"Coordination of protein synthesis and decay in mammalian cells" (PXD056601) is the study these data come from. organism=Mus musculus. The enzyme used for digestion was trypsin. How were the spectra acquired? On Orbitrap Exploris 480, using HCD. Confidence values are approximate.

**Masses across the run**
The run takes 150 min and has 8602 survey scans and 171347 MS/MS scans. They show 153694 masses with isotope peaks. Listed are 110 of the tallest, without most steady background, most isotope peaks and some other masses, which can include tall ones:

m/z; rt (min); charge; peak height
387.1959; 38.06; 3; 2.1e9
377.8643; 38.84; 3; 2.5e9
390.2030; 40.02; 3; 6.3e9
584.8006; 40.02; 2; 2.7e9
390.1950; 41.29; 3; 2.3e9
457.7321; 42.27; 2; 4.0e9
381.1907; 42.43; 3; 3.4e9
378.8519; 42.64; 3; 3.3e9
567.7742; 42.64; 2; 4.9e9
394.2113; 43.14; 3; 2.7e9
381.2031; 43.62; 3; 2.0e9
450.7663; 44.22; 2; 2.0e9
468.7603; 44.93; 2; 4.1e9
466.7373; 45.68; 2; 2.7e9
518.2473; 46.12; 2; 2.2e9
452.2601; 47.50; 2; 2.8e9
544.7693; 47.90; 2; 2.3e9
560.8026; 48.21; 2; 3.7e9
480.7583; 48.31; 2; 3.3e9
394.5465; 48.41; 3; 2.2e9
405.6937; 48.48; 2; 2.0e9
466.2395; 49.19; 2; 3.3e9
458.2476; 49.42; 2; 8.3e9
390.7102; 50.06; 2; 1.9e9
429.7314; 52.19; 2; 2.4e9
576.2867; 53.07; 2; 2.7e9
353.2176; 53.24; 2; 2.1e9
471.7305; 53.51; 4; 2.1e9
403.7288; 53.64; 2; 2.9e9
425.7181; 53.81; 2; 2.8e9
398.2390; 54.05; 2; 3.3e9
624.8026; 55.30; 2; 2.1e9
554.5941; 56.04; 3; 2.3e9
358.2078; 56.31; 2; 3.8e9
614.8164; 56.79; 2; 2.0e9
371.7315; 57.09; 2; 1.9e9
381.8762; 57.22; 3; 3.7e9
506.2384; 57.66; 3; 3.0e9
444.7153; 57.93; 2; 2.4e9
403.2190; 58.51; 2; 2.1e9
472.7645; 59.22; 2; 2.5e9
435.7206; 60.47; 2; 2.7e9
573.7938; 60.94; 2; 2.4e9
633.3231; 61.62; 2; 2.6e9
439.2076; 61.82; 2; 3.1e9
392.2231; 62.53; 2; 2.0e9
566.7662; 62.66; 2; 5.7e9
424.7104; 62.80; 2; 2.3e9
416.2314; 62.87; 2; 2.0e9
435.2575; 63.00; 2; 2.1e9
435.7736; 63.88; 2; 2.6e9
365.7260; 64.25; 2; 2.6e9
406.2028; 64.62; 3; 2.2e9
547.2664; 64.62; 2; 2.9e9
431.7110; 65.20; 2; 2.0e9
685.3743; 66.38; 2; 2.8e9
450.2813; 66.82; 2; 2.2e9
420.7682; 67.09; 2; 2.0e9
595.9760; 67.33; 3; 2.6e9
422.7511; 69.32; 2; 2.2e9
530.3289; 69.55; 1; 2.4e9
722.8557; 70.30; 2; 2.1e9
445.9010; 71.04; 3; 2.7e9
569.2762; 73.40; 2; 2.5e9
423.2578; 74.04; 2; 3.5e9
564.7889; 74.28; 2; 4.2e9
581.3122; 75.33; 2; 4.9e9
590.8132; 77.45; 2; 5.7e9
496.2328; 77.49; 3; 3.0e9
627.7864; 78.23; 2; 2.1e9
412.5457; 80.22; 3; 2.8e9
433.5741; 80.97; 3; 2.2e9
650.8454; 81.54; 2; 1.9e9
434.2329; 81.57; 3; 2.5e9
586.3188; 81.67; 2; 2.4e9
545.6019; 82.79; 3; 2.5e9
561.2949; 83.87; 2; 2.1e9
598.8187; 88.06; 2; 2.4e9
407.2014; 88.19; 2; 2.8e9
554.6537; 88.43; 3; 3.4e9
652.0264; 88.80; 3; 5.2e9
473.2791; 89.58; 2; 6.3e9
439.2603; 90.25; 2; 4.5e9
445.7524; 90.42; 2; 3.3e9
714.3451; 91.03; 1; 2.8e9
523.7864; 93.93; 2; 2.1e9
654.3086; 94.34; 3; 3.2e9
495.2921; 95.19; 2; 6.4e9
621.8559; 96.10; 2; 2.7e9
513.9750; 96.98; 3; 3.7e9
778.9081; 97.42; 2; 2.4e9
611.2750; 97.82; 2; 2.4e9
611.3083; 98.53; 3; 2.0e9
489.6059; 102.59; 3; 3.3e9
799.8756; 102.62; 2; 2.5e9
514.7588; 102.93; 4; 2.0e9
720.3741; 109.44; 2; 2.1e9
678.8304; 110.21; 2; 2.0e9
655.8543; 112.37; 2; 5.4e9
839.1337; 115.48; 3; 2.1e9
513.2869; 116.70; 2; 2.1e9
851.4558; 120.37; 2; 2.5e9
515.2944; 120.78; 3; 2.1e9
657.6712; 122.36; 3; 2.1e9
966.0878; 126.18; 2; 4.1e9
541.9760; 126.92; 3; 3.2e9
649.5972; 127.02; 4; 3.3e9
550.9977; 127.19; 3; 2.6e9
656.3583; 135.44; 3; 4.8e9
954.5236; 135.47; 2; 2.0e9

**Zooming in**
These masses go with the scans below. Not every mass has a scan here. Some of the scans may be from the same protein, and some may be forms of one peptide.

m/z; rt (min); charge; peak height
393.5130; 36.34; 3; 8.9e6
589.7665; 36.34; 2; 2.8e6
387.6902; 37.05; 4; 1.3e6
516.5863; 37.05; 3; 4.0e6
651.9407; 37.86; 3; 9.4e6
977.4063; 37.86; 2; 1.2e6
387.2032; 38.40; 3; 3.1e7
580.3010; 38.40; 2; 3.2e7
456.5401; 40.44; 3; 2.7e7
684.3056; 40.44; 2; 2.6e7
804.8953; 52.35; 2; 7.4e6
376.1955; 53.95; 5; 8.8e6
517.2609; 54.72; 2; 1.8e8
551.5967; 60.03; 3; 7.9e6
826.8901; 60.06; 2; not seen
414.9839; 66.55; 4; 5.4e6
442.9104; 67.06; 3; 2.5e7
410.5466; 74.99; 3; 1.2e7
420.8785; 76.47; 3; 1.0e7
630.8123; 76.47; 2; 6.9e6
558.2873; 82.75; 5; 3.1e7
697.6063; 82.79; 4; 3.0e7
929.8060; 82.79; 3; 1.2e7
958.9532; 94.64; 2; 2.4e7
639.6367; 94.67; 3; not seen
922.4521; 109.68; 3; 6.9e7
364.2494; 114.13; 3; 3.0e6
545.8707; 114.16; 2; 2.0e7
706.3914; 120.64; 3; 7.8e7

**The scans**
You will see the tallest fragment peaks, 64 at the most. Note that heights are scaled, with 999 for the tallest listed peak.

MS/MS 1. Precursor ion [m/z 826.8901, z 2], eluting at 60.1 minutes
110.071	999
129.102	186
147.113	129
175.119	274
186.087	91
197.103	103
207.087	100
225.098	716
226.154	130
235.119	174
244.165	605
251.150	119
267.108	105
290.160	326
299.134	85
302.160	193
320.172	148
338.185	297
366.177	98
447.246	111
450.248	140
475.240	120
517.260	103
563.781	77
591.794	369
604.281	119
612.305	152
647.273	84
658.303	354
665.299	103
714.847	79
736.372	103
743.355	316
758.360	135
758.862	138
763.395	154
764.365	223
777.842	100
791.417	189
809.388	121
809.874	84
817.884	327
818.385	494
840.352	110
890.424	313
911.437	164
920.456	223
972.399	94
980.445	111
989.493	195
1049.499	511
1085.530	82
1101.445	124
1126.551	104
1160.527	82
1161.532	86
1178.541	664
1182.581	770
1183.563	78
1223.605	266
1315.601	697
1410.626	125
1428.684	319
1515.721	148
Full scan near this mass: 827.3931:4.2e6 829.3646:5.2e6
Assignment: HSLHEEENNIFQR (prob. 99%)
From: 5-cytosine rRNA methyltransferase NSUN4 (Nsun4, Q9CZ57)
Ion assignments:
110.071  immonium H
225.098  b2
1315.601  y10
1178.541  y9
1049.499  y8
818.385  p-NH3++
658.303  y10++
817.884  p-H2O++
1428.684  y11
338.185  b3
175.119  y1
920.456  y7
791.417  y6
320.172  b3-H2O
1515.721  y12
450.248  y3
758.862  y12++ iso1
758.360  y12++
475.240  b4
251.150  int. LH
604.281  b5
447.246  a4
267.108  int. HE
197.103  a2
207.087  b2-H2O
1161.532  y9-H2O iso1
1160.527  y9-H2O
714.847  y11++

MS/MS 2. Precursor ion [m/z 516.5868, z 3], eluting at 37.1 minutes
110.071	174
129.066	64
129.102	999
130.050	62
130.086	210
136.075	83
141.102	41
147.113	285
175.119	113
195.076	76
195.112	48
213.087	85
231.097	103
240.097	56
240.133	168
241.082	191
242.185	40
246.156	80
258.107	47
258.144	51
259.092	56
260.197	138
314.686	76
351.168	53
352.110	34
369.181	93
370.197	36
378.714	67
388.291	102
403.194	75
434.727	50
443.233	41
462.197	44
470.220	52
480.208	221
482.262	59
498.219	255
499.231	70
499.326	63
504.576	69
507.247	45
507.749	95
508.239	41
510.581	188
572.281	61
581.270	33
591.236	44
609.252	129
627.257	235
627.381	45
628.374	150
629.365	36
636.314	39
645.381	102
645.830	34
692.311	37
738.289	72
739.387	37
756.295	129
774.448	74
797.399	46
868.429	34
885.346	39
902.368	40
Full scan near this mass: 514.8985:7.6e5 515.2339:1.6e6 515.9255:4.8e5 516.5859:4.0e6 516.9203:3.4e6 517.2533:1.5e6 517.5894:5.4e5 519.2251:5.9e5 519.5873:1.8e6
Assignment: EEKEEEEQEKLK (prob. 99%)
From: Caldesmon 1 (Cald1, E9QA16)
Ion assignments:
129.102  y1-H2O
147.113  y1
498.219  b4-H2O
627.257  b5-H2O
130.086  y1-NH3
241.082  b2-H2O
510.581  p-H2O+++
240.133  int. EK-H2O
260.197  y2
756.295  b6-H2O
231.097  a2
388.291  y3
369.181  b3-H2O
314.686  y5-NH3++
378.714  y6-H2O++
499.326  y4-H2O
572.281  y9-H2O++
240.097  int. EQ-H2O
259.092  b2
258.144  int. EK
258.107  int. EQ
627.381  y5-H2O
443.233  y7-H2O++
242.185  y2-H2O
885.346  b7-H2O
692.311  b11-H2O++

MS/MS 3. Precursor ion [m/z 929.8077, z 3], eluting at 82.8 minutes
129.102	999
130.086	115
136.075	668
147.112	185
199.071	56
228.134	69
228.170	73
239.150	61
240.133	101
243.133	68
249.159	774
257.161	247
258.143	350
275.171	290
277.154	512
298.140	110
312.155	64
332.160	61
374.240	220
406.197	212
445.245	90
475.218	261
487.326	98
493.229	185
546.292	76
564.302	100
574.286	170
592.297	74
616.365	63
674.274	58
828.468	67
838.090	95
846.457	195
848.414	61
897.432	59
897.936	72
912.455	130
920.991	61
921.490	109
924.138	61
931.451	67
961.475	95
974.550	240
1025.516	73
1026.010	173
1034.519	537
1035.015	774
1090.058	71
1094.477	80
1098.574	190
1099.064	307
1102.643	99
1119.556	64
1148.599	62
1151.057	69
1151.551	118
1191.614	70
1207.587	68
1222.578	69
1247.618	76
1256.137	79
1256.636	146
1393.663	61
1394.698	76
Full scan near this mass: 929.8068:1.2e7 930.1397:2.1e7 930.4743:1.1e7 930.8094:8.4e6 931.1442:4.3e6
Assignment: YLESVKPFANEDEYKKTEEIVQK (prob. 99%)
From: Peroxisomal carnitine O-octanoyltransferase (Crot, Q9DC50)
Ion assignments:
129.102  y1-H2O
249.159  a2
1035.015  y17++ iso1
136.075  immonium Y
1034.519  y17++
277.154  b2
258.143  y2-NH3
275.171  y2
475.218  b4-H2O
257.161  y2-H2O
974.550  y8
374.240  y3
406.197  b3
846.457  y7
147.112  y1
493.229  b4
1026.010  y17-NH3++
574.286  b5-H2O
1256.636  y21++ iso1
912.455  y15++
1151.551  b19++ iso1
130.086  y1-NH3
564.302  a5
1102.643  y9
487.326  y4
1256.137  y21++
1247.618  y21-NH3++
592.297  b5
1025.516  y17-H2O++
228.170  int. VK
1090.058  y18-NH3++
1191.614  y20++
228.134  int. VQ
1151.057  b19++
243.133  int. LE
1207.587  b20++
616.365  y5
924.138  p-NH3+++
1393.663  b12
674.274  int. PFANED

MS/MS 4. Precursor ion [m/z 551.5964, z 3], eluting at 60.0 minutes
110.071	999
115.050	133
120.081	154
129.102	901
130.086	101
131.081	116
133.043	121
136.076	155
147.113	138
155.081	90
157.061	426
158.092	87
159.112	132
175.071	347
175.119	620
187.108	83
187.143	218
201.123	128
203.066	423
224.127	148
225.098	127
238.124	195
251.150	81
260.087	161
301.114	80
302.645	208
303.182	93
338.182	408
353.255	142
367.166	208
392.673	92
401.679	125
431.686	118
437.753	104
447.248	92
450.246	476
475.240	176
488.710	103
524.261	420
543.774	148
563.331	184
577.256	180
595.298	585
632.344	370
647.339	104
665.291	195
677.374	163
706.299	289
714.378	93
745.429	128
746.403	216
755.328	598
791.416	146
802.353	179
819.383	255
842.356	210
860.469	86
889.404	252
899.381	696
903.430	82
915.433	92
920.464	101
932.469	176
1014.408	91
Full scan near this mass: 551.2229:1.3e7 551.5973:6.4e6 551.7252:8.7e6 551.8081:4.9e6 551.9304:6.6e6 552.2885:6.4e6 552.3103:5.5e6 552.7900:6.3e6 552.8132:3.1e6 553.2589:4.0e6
Same neutral mass as scan 1, in a different charge state and at about the same time. Shared peaks include scan 1's b2, b3, b4, y1, y3, y6 and y7.
Assignment: HSLHEEENNIFQR (prob. 99%)
From: 5-cytosine rRNA methyltransferase NSUN4 (Nsun4, Q9CZ57)
Ion assignments:
110.071  immonium H
175.119  y1
450.246  y3
338.182  b3
367.166  b6++
302.645  b5++
238.124  b4++
563.331  y4
475.240  b4
677.374  y5
120.081  immonium F
791.416  y6
225.098  b2
431.686  b7++
488.710  b8++
920.464  y7
303.182  y2
447.248  a4
158.092  y1-NH3
903.430  y7-NH3

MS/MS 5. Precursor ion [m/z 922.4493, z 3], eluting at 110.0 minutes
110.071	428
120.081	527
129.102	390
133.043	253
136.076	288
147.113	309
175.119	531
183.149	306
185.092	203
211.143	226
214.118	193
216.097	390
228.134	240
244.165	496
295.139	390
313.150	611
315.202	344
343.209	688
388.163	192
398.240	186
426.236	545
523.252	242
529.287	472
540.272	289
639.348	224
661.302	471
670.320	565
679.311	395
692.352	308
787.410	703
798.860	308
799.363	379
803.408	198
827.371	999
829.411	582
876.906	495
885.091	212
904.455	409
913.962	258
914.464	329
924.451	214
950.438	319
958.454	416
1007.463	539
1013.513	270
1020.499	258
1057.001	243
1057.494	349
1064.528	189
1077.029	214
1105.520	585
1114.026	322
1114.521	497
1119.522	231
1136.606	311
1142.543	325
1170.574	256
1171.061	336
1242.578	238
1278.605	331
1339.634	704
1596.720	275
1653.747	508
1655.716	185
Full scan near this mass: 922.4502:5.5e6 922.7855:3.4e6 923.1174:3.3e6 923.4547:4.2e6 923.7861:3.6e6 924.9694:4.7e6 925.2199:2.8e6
Assignment: IPSQLNVNFVGPC(+57.02)PHFEHYWPAR (prob. 99%)
From: Peroxisomal carnitine O-octanoyltransferase (Crot, Q9DC50)
Ion assignments:
827.371  y13++
1339.634  y10
343.209  y3
313.150  int. PSQ
1105.520  y8
829.411  y6
670.320  y10++
426.236  b4
1007.463  y16++
175.119  y1
120.081  immonium F
1653.747  y13
1114.521  y18++ iso1
876.906  y14++
529.287  y4
110.071  immonium H
958.454  y7
904.455  b16++
295.139  int. PSQ-H2O
216.097  int. SQ
799.363  y12++ iso1
1057.494  y17++ iso1
1114.026  y18++
950.438  y15++
692.352  y5
798.860  y12++
183.149  a2
136.076  immonium Y
1596.720  y12
1170.574  y19++
133.043  immonium C(cam)
1057.001  y17++
228.134  int. LN
1242.578  y9
211.143  b2
639.348  int. PSQLNV
185.092  int. PS
214.118  int. NV
398.240  a4

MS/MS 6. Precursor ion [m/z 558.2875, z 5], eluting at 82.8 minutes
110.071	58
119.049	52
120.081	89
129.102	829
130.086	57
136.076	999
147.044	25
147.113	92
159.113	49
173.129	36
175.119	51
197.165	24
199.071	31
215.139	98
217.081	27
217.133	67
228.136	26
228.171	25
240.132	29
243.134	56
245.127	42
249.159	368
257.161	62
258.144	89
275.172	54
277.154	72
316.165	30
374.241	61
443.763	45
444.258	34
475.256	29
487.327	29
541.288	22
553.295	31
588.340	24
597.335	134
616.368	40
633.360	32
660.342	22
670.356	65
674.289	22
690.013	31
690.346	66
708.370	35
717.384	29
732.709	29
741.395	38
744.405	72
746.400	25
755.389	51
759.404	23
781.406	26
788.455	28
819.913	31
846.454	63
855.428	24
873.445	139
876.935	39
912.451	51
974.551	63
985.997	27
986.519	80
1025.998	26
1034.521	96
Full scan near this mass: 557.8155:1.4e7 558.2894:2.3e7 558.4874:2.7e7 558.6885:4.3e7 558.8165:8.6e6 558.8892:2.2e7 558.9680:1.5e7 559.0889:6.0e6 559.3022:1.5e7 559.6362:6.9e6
Same neutral mass as scan 3, at another charge and at about the same time. Shared peaks include scan 3's y2, y3, y4, y5, y7, y8, y15++ and y17++.
Assignment: YLESVKPFANEDEYKKTEEIVQK (prob. 99%)
From: Peroxisomal carnitine O-octanoyltransferase (Crot, Q9DC50)
Ion assignments:
136.076  immonium Y
129.102  y1-H2O
249.159  a2
215.139  int. LE-CO
1034.521  y17++
147.113  y1
258.144  y2-NH3
120.081  immonium F
277.154  b2
217.133  int. PF-CO
690.346  y17+++ iso1
846.454  y7
974.551  y8
257.161  y2-H2O
374.241  y3
130.086  y1-NH3
243.134  int. LE
275.172  y2
755.389  y12++
912.451  y15++
245.127  int. PF
616.368  y5
876.935  y14++
444.258  int. KPFA
633.360  y10++
690.013  y17+++
199.071  int. ES-H2O
819.913  y13++
316.165  int. PFA
732.709  y18+++
487.327  y4
985.997  y16++
217.081  int. ES
1025.998  y17-NH3++
228.136  int. VQ
228.171  int. VK

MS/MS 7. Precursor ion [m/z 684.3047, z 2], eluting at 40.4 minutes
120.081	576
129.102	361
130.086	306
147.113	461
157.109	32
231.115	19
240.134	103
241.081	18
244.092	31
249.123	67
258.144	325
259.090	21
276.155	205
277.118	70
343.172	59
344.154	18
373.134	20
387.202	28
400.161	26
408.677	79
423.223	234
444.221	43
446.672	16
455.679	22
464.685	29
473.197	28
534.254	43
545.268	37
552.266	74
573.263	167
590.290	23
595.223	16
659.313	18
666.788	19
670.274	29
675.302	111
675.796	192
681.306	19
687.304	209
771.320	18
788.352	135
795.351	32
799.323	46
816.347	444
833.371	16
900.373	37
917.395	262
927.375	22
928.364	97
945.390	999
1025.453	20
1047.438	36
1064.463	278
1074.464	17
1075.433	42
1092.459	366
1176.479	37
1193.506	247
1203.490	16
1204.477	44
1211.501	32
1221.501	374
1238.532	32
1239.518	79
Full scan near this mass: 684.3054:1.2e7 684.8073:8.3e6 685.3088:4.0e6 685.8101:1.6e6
Assignment: RGETENEEFEK (prob. 99%)
From: Caldesmon 1 (Cald1, E9QA16)
Ion assignments:
945.390  b8
120.081  immonium F
147.113  y1
816.347  b7
1221.501  b10
1092.459  b9
129.102  y1-H2O
258.144  y2-H2O
130.086  y1-NH3
1064.463  a9
917.395  a8
1193.506  a10
423.223  y3
687.304  b6
276.155  y2
675.796  p-NH3++
573.263  b5
788.352  a7
675.302  p-H2O++
928.364  b8-NH3
408.677  b7++
552.266  y4
277.118  int. EF
249.123  int. EF-CO
343.172  b3
799.323  b7-NH3
1204.477  b10-NH3
534.254  y4-H2O
444.221  b4
1075.433  b9-NH3
545.268  a5
1211.501  y10
795.351  y6
244.092  int. EN
670.274  b6-NH3
464.685  b8-NH3++
473.197  b8++
400.161  b7-NH3++
927.375  b8-H2O
259.090  int. EE
373.134  int. ENE
681.306  y5
344.154  b6++
659.313  a6
241.081  int. EE-H2O
1203.490  b10-H2O

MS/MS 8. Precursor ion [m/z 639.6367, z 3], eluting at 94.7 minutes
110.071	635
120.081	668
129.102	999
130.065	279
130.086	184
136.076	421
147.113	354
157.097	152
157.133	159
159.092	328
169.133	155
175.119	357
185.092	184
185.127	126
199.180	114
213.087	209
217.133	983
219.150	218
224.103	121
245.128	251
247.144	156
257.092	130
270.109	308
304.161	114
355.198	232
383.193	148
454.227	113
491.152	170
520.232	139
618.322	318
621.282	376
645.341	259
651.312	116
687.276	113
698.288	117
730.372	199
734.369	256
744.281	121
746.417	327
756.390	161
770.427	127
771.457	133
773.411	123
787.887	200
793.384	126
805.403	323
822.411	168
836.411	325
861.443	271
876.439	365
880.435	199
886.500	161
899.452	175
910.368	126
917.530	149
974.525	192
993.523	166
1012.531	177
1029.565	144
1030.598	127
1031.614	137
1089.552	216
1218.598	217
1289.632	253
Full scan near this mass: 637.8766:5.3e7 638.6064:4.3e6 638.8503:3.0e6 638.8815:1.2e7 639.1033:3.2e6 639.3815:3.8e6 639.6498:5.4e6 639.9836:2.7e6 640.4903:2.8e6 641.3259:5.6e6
Assignment: C(+57.02)SNEPVGPSIAALTSEER (prob. 99%)
From: Peroxisomal carnitine O-octanoyltransferase (Crot, Q9DC50)
Ion assignments:
621.282  y5
876.439  y8
175.119  y1
805.403  y7
734.369  y6
491.152  b4
520.232  y4
910.368  b9-H2O
304.161  y2
687.276  b6

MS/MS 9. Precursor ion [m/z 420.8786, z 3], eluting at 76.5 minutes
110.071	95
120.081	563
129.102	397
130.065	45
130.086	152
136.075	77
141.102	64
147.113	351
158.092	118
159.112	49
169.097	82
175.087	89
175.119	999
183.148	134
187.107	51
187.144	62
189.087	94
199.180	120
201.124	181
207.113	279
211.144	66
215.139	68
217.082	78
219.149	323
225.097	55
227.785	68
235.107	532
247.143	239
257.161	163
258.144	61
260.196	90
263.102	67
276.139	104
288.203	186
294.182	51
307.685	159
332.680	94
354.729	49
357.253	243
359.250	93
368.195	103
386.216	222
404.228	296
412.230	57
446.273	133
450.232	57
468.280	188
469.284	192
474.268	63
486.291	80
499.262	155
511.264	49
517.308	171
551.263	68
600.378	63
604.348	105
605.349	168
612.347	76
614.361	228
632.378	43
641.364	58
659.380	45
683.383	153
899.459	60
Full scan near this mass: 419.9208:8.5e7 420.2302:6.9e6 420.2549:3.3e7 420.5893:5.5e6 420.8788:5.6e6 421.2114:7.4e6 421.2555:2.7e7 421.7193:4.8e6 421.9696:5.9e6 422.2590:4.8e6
Assignment: DFVSEAISHQK (prob. 99%)
From: 5-cytosine rRNA methyltransferase NSUN4 (Nsun4, Q9CZ57)
Ion assignments:
120.081  immonium F
235.107  a2
129.102  y1-H2O
147.113  y1
257.161  y2-H2O
499.262  y4
683.383  y6
130.086  y1-NH3
110.071  immonium H
612.347  y5
263.102  b2
258.144  y2-NH3
899.459  y8
412.230  y3
450.232  y8++

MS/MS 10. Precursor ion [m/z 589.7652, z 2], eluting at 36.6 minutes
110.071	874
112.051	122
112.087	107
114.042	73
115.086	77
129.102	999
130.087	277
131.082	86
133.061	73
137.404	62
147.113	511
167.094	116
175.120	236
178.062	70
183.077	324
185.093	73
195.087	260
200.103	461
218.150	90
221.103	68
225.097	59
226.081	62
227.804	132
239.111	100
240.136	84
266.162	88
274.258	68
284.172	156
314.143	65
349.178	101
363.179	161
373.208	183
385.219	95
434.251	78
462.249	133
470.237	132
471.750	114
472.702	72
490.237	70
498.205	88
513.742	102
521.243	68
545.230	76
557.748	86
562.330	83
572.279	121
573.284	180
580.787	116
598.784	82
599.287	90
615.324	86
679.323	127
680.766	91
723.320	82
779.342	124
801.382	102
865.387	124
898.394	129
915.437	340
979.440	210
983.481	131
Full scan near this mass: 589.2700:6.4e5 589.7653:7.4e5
Assignment: AQNGEFM(+15.99)THK (prob. 99%)
From: Caldesmon 1 (Cald1, E9QA16)
Ion assignments:
129.102  y1-H2O
110.071  immonium H
147.113  y1
200.103  b2
915.437  y8-CH4SO
183.077  b2-NH3
130.087  y1-NH3
284.172  y2
679.323  y5
865.387  y7
385.219  y3
266.162  y2-H2O
615.324  y5-CH4SO
314.143  b3

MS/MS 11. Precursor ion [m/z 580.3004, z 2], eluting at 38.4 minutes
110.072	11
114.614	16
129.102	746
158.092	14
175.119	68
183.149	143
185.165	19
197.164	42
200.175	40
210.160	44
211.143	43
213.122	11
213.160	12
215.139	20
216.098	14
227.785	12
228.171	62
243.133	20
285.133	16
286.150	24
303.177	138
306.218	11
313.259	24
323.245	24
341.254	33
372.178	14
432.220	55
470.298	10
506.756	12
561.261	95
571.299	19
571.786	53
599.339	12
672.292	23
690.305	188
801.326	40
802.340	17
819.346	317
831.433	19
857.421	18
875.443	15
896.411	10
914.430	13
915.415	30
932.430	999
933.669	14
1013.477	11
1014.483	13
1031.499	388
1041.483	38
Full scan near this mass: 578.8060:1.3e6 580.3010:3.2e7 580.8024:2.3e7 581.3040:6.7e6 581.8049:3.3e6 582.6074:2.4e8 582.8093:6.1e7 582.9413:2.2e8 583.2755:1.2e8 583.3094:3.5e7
Assignment: KVLEEEEQR (prob. 99%)
From: Caldesmon 1 (Cald1, E9QA16)
Ion assignments:
932.430  y7
1031.499  y8
819.346  y6
690.305  y5
303.177  y2
561.261  y4
175.119  y1
228.171  b2
432.220  y3
571.786  p-NH3++
210.160  b2-H2O
211.143  b2-NH3
200.175  a2
341.254  b3
323.245  b3-H2O
313.259  a3
286.150  y2-NH3
672.292  y5-H2O
243.133  int. LE
215.139  int. LE-CO
185.165  int. VL-CO
571.299  p-H2O++
857.421  b7
158.092  y1-NH3
372.178  int. LEE
599.339  b5
213.160  int. VL
470.298  b4

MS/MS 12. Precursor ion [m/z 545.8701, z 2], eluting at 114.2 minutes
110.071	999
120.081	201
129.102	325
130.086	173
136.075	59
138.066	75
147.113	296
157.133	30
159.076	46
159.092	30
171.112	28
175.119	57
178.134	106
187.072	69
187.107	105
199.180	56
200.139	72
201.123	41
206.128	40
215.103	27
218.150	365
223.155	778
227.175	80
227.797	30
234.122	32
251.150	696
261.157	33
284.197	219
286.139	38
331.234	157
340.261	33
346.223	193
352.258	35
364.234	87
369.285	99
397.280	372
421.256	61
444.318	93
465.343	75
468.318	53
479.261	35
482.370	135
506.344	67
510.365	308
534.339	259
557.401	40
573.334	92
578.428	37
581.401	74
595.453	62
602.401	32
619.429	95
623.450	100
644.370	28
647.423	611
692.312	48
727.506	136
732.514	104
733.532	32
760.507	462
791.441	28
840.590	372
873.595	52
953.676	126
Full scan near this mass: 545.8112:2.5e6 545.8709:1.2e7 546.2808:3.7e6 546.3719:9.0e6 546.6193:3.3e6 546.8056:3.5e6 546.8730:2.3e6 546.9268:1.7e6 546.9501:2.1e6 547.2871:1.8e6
Assignment: HLLGLLLIAK (prob. 99%)
From: Peroxisomal carnitine O-octanoyltransferase (Crot, Q9DC50)
Ion assignments:
110.071  immonium H
223.155  a2
251.150  b2
647.423  b6
760.507  b7
397.280  int. LLGL
840.590  y8
218.150  y2
129.102  y1-H2O
147.113  y1
534.339  b5
284.197  int. LLG
346.223  b3-H2O
130.086  y1-NH3
331.234  y3
727.506  y7
953.676  y9
732.514  a7
619.429  a6
444.318  y4
364.234  b3
227.175  int. LL
200.139  y2-H2O
506.344  a5
421.256  b4
199.180  int. LL-CO
873.595  b8
201.123  y2-NH3
557.401  y5
340.261  int. LLL
171.112  int. LG

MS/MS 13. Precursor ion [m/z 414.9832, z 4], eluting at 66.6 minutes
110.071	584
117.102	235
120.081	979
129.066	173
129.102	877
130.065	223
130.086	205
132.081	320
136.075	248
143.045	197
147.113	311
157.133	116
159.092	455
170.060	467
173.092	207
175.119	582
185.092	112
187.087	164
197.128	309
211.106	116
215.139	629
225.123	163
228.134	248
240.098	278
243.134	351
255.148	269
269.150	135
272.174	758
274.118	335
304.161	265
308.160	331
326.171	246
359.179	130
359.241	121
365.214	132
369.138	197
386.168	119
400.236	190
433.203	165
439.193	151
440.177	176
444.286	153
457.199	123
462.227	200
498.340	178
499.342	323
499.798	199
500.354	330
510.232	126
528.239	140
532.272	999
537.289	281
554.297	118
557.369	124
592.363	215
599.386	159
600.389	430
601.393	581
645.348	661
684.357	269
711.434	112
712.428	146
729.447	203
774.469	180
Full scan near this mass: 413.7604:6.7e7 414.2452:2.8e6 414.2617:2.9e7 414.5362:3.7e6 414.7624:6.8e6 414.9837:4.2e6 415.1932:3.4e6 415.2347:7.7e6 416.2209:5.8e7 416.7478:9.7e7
Assignment: QQEAALELEELKKK (prob. 90%)
From: Caldesmon 1 (Cald1, E9QA16)
Ion assignments:
129.102  y1-H2O
147.113  y1
240.098  b2-NH3
130.086  y1-NH3
499.798  y8-H2O++
369.138  b3-NH3
774.469  y6
440.177  b4-NH3
444.286  y7++
439.193  b4-H2O
528.239  b5
510.232  b5-H2O
457.199  b4
386.168  b3

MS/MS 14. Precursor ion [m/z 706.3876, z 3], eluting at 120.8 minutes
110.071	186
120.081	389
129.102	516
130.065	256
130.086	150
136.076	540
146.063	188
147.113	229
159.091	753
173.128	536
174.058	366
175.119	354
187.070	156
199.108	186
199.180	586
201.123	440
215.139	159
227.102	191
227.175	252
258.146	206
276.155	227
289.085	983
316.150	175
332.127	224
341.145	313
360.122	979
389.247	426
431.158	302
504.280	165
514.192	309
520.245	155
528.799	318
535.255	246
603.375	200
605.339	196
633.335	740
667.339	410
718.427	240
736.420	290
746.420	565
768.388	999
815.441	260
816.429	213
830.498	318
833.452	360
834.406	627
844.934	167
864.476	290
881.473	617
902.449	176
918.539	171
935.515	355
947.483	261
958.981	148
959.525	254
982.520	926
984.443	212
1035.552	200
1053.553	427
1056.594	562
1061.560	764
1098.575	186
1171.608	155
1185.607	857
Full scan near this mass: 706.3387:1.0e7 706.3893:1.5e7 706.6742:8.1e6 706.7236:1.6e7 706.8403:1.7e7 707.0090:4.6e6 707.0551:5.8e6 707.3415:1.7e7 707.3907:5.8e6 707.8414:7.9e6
Assignment: AREYLISLDPENLTLLEK (prob. 99%)
From: Peroxisomal carnitine O-octanoyltransferase (Crot, Q9DC50)
Ion assignments:
1061.560  b9
633.335  b5
746.420  b6
1056.594  y9
136.076  immonium Y
129.102  y1-H2O
833.452  b7
528.799  y9++
830.498  y7
341.145  int. PEN
815.441  b7-H2O
718.427  a6
147.113  y1
276.155  y2
816.429  b7-NH3
258.146  y2-H2O
603.375  y5
605.339  a5
316.150  int. SLD
520.245  b4
1171.608  y10
130.086  y1-NH3

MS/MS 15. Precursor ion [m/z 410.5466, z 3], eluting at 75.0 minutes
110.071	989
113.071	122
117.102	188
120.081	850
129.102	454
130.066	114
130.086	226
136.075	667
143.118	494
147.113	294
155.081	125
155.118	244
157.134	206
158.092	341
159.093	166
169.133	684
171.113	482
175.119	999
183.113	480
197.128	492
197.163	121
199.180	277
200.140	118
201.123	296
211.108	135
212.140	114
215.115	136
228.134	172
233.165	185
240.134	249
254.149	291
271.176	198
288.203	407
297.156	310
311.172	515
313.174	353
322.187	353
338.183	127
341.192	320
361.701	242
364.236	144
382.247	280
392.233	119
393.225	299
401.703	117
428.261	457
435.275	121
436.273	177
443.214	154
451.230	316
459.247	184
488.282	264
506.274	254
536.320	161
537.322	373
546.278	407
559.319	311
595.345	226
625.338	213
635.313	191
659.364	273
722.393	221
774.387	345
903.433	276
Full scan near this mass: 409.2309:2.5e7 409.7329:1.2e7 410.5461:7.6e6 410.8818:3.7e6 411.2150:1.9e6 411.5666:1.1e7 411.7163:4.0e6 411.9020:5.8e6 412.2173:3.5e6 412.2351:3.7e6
Assignment: VQVEDLSHFR (prob. 99%)
From: 5-cytosine rRNA methyltransferase NSUN4 (Nsun4, Q9CZ57)
Ion assignments:
175.119  y1
110.071  immonium H
120.081  immonium F
546.278  y4
322.187  y2
774.387  y6
158.092  y1-NH3
903.433  y7
659.364  y5
459.247  y3
228.134  b2
443.214  y7-H2O++
211.108  b2-NH3
338.183  int. LSH
200.140  a2

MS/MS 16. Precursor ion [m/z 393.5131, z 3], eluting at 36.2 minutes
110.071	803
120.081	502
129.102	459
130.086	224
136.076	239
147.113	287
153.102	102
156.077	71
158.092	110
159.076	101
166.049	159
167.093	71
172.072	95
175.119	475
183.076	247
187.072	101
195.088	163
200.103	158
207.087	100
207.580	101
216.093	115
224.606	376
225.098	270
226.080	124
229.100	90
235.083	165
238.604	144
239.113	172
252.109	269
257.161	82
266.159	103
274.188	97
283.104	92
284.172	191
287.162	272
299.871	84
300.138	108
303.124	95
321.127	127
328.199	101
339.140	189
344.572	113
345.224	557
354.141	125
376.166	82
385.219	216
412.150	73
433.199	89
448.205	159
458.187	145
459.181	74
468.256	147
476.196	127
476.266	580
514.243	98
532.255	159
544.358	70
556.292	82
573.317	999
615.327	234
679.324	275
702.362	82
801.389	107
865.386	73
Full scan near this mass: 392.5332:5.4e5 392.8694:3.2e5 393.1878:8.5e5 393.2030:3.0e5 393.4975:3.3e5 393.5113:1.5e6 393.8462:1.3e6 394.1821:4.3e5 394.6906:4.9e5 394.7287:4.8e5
The same neutral mass as scan 10, at another charge and at about the same time. Recurring here: scan 10's b2, y1, y2, y3, y5 and y7.
Assignment: AQNGEFM(+15.99)THK (prob. 99%)
From: Caldesmon 1 (Cald1, E9QA16)
Ion assignments:
110.071  immonium H
120.081  immonium F
129.102  y1-H2O
147.113  y1
679.324  y5
183.076  b2-NH3
615.327  y5-CH4SO
130.086  y1-NH3
385.219  y3
284.172  y2
532.255  y4
200.103  b2
468.256  y4-CH4SO
354.141  b4-NH3
801.389  y7-CH4SO
266.159  y2-H2O
514.243  y4-H2O
433.199  y7++
865.386  y7

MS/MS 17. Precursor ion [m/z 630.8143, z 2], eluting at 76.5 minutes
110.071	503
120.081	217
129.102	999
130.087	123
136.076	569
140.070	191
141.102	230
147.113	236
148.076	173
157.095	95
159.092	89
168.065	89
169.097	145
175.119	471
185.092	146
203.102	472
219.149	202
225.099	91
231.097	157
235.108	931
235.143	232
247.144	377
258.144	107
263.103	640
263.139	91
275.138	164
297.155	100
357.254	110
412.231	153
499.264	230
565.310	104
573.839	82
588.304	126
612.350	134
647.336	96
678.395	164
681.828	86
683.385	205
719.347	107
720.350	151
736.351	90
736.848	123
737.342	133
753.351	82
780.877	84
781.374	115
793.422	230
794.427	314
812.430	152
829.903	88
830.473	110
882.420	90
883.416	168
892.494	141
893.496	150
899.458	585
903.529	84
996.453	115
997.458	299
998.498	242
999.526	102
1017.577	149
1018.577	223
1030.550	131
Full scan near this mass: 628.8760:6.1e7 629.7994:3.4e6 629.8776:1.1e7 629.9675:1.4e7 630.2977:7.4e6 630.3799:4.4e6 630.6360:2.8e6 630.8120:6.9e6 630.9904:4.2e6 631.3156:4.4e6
Same neutral mass as scan 9, in a different charge state and at about the same time. Shared peaks include that scan's b2, y1, y3, y4, y5, y6 and y8.
Assignment: DFVSEAISHQK (prob. 99%)
From: 5-cytosine rRNA methyltransferase NSUN4 (Nsun4, Q9CZ57)
Ion assignments:
129.102  y1-H2O
235.108  a2
263.103  b2
899.458  y8
110.071  immonium H
147.113  y1
499.264  y4
120.081  immonium F
683.385  y6
412.231  y3
812.430  y7
612.350  y5
130.087  y1-NH3
258.144  y2-NH3
Further peaks fit a co-eluting peptide: TEPAQSEDHVDIYNLR/3 at m/z 629.63, with y1 175.119, b2 231.097, y4 565.310, y5 678.395, y6 793.422, y7 892.494

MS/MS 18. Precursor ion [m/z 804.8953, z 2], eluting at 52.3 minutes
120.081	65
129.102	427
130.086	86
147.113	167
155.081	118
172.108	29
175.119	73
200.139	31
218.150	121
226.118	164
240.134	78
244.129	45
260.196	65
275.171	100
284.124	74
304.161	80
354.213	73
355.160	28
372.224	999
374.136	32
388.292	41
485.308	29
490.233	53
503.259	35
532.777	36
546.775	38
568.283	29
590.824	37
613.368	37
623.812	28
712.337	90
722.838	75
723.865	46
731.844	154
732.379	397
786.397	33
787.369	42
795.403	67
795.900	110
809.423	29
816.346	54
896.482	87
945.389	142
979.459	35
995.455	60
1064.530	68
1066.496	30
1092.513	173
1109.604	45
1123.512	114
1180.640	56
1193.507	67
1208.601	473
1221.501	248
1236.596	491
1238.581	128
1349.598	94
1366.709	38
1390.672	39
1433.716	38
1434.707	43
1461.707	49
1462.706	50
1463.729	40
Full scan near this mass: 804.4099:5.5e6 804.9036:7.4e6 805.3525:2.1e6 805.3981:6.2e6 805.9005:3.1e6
Relative to scan 7, the neutral mass is about 241.18 Da heavier. The peaks in common include that scan's b7, b8, b10 and y1.
Assignment: RGETENEEFEKLK (prob. 90%)
From: Caldesmon 1 (Cald1, E9QA16)
Ion assignments:
129.102  y1-H2O
1221.501  b10
147.113  y1
731.844  b12++
945.389  b8
1349.598  b11
130.086  y1-NH3
722.838  b12-H2O++
1193.507  a10
120.081  immonium F
260.196  y2
816.346  b7
388.292  y3
Further peaks fit a co-eluting peptide: GSPGEAGRPGEAGLPGAK/2 at m/z 804.41, with y2 218.150, y3 275.171, y4 372.224, y5 485.308, y7 613.368, b8 712.337, y10 896.482, b11 995.455, b12 1066.496, y12 1109.604, b13 1123.512, y13 1180.640, b14 1236.596, y15 1366.709, b16 1390.672, b17 1461.707

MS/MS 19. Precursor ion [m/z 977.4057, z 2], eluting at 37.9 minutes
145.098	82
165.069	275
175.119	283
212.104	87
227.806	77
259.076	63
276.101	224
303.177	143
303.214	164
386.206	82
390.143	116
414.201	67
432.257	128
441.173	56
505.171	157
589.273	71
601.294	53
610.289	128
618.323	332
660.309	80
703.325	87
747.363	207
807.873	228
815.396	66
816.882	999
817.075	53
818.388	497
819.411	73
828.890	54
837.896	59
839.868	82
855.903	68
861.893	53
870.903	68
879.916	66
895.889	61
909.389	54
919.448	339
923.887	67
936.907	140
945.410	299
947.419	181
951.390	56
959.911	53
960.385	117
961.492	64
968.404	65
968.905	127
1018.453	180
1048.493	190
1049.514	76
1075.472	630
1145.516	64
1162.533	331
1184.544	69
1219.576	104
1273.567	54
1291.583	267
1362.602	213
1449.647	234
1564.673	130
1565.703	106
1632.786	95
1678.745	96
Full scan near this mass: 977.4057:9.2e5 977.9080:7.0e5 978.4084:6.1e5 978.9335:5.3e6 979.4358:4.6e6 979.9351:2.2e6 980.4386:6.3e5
Assignment: M(+15.99)QNDSAENETAEGEEKR (prob. 99%)
From: Caldesmon 1 (Cald1, E9QA16)
Ion assignments:
919.448  y8
618.323  y5
1162.533  y10
945.410  p-CH4SO++
175.119  y1
1291.583  y11
1449.647  y13
276.101  b2
1362.602  y12
747.363  y6
1048.493  y9
303.214  y2
505.171  b4
1564.673  y14
432.257  y3
968.905  p-NH3++
390.143  b3
212.104  b2-CH4SO
839.868  y15++
968.404  p-H2O++
1145.516  y10-NH3
259.076  b2-NH3
441.173  b4-CH4SO
1273.567  y11-H2O
601.294  y5-NH3

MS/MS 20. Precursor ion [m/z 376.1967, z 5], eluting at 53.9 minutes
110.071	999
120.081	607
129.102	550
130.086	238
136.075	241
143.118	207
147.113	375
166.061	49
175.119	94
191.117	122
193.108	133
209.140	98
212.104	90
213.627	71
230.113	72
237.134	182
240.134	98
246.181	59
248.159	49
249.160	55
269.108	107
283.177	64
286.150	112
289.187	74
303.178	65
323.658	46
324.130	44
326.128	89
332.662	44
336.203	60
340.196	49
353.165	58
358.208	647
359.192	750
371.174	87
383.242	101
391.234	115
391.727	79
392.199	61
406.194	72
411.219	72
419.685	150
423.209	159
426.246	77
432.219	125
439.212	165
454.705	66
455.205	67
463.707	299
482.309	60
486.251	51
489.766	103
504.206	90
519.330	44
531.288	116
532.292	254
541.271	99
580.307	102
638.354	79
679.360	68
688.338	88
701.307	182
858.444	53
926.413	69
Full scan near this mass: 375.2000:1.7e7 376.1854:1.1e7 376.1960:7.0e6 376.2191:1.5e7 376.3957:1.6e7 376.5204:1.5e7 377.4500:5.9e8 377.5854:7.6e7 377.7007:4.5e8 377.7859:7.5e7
Assignment: QKMPEDGLSEDKKPFK (prob. 90%)
From: Caldesmon 1 (Cald1, E9QA16)
Ion assignments:
120.081  b2-H2O++
129.102  y1-H2O
147.113  y1
130.086  y1-NH3
391.234  y3
489.766  y8++
240.134  b2-NH3
688.338  y12-NH3++
371.174  b3-NH3
519.330  y4
Further peaks fit a co-eluting peptide: HMGLFDHAAK/3 at m/z 376.18, with b2 269.108, y3 289.187, b3 326.128, y4 426.246, b4 439.212, y5 541.271, b6 701.307, y8 858.444

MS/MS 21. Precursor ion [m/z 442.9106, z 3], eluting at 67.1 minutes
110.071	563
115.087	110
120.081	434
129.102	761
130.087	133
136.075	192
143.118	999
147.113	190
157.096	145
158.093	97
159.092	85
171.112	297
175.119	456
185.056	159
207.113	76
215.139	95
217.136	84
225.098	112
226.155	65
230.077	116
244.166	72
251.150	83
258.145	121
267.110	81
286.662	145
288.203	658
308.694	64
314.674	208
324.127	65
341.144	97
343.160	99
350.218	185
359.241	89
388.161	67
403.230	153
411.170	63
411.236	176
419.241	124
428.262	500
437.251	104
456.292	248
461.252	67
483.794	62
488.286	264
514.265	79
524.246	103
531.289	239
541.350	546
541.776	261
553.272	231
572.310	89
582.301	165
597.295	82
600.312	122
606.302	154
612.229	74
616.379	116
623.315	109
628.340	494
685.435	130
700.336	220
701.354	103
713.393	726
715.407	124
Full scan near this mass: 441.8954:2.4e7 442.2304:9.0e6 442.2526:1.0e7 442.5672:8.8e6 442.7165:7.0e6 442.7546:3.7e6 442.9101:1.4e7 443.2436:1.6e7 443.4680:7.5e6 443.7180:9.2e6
Assignment: VLHSYVPQDIR (prob. 99%)
From: 5-cytosine rRNA methyltransferase NSUN4 (Nsun4, Q9CZ57)
Ion assignments:
288.203  y2
110.071  immonium H
628.340  y5
175.119  y1
531.289  y4
314.674  y5++
136.075  immonium Y
350.218  b3
582.301  b5-H2O
403.230  y3
419.241  b4-H2O
600.312  b5
437.251  b4
158.093  y1-NH3
341.144  int. PQD
514.265  y4-NH3
388.161  int. HSY

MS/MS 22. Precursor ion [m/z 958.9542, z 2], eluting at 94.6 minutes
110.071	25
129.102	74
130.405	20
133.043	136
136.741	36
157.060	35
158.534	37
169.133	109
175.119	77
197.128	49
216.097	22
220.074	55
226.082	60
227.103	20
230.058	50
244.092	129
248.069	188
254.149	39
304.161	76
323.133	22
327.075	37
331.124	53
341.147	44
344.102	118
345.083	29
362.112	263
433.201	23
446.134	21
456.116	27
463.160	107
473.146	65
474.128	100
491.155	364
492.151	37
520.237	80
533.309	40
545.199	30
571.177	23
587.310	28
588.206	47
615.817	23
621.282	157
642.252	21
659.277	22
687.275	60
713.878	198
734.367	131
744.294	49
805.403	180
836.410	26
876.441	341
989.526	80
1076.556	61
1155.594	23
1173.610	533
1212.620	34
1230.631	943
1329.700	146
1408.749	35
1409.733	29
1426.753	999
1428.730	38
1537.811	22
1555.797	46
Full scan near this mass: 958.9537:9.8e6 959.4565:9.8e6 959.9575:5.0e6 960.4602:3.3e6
Same neutral mass as scan 8, at another charge and at about the same time. Recurring here: that scan's b6, y1, y2, y4, y5, y6, y7 and y8.
Assignment: C(+57.02)SNEPVGPSIAALTSEER (prob. 99%)
From: Peroxisomal carnitine O-octanoyltransferase (Crot, Q9DC50)
Ion assignments:
1426.753  y14
1230.631  y12
1173.610  y11
491.155  b4
876.441  y8
362.112  b3
713.878  y14++
248.069  b2
805.403  y7
621.282  y5
1329.700  y13
133.043  a1
734.367  y6
244.092  int. NE
344.102  b3-H2O
169.133  int. PV-CO
463.160  a4
474.128  b4-NH3
520.237  y4
989.526  y9
175.119  y1
304.161  y2
473.146  b4-H2O
1076.556  y10
687.275  b6
226.082  int. NE-H2O
220.074  a2
331.124  int. SNE
230.058  b2-H2O
197.128  int. PV
744.294  b7
588.206  b5
1555.797  y15
341.147  int. NEP
254.149  int. PVG
1408.749  y14-H2O
1212.620  y12-H2O
1409.733  y14-NH3
345.083  b3-NH3
587.310  y11++
433.201  y3
571.177  b5-NH3
1155.594  y11-H2O
615.817  y12++
216.097  int. NE-CO
323.133  int. NEP-H2O
659.277  a6
227.103  int. EP

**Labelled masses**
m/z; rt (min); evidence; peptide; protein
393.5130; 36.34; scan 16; AQNGEFM(+15.99)THK; Cald1
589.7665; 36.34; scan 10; AQNGEFM(+15.99)THK; Cald1
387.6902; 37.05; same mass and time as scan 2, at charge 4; EEKEEEEQEKLK; Cald1
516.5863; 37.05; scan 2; EEKEEEEQEKLK; Cald1
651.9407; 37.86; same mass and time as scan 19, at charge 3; M(+15.99)QNDSAENETAEGEEKR; Cald1
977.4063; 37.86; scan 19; M(+15.99)QNDSAENETAEGEEKR; Cald1
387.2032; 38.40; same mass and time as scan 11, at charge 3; KVLEEEEQR; Cald1
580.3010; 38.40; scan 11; KVLEEEEQR; Cald1
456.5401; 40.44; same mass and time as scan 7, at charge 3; RGETENEEFEK; Cald1
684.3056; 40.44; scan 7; RGETENEEFEK; Cald1
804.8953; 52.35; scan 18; RGETENEEFEKLK; Cald1
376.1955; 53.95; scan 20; QKMPEDGLSEDKKPFK; Cald1
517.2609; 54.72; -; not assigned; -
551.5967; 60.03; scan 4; HSLHEEENNIFQR; Nsun4
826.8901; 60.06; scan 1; HSLHEEENNIFQR; Nsun4
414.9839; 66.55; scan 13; QQEAALELEELKKK; Cald1
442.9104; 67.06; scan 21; VLHSYVPQDIR; Nsun4
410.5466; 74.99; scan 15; VQVEDLSHFR; Nsun4
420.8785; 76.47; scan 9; DFVSEAISHQK; Nsun4
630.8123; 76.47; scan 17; DFVSEAISHQK; Nsun4
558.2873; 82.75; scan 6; YLESVKPFANEDEYKKTEEIVQK; Crot
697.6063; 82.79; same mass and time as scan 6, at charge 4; YLESVKPFANEDEYKKTEEIVQK; Crot
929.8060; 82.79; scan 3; YLESVKPFANEDEYKKTEEIVQK; Crot
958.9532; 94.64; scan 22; C(+57.02)SNEPVGPSIAALTSEER; Crot
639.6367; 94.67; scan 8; C(+57.02)SNEPVGPSIAALTSEER; Crot
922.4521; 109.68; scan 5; IPSQLNVNFVGPC(+57.02)PHFEHYWPAR; Crot
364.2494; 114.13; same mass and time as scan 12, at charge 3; HLLGLLLIAK; Crot
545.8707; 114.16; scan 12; HLLGLLLIAK; Crot
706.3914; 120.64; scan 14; AREYLISLDPENLTLLEK; Crot

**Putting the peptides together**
- Scans 1, 4, 9, 15, 17 and 21: 4 peptides of 5-cytosine rRNA methyltransferase NSUN4 (Nsun4, Q9CZ57). These scans cover residues 97-107, 213-223, 260-272 and 333-342 of its 381 residues.
- Scans 2, 7, 10, 11, 13, 16, 18, 19 and 20: 8 peptides of Caldesmon 1 (Cald1, E9QA16). These scans cover residues 137-153, 186-197, 236-245, 287-299, 302-315, 321-329 and 364-379 of its 536 residues.
- Scans 3, 5, 6, 8, 12, 14 and 22: 5 peptides of Peroxisomal carnitine O-octanoyltransferase (Crot, Q9DC50). These scans cover residues 35-57, 95-117, 228-245, 251-268 and 506-515 of its 612 residues.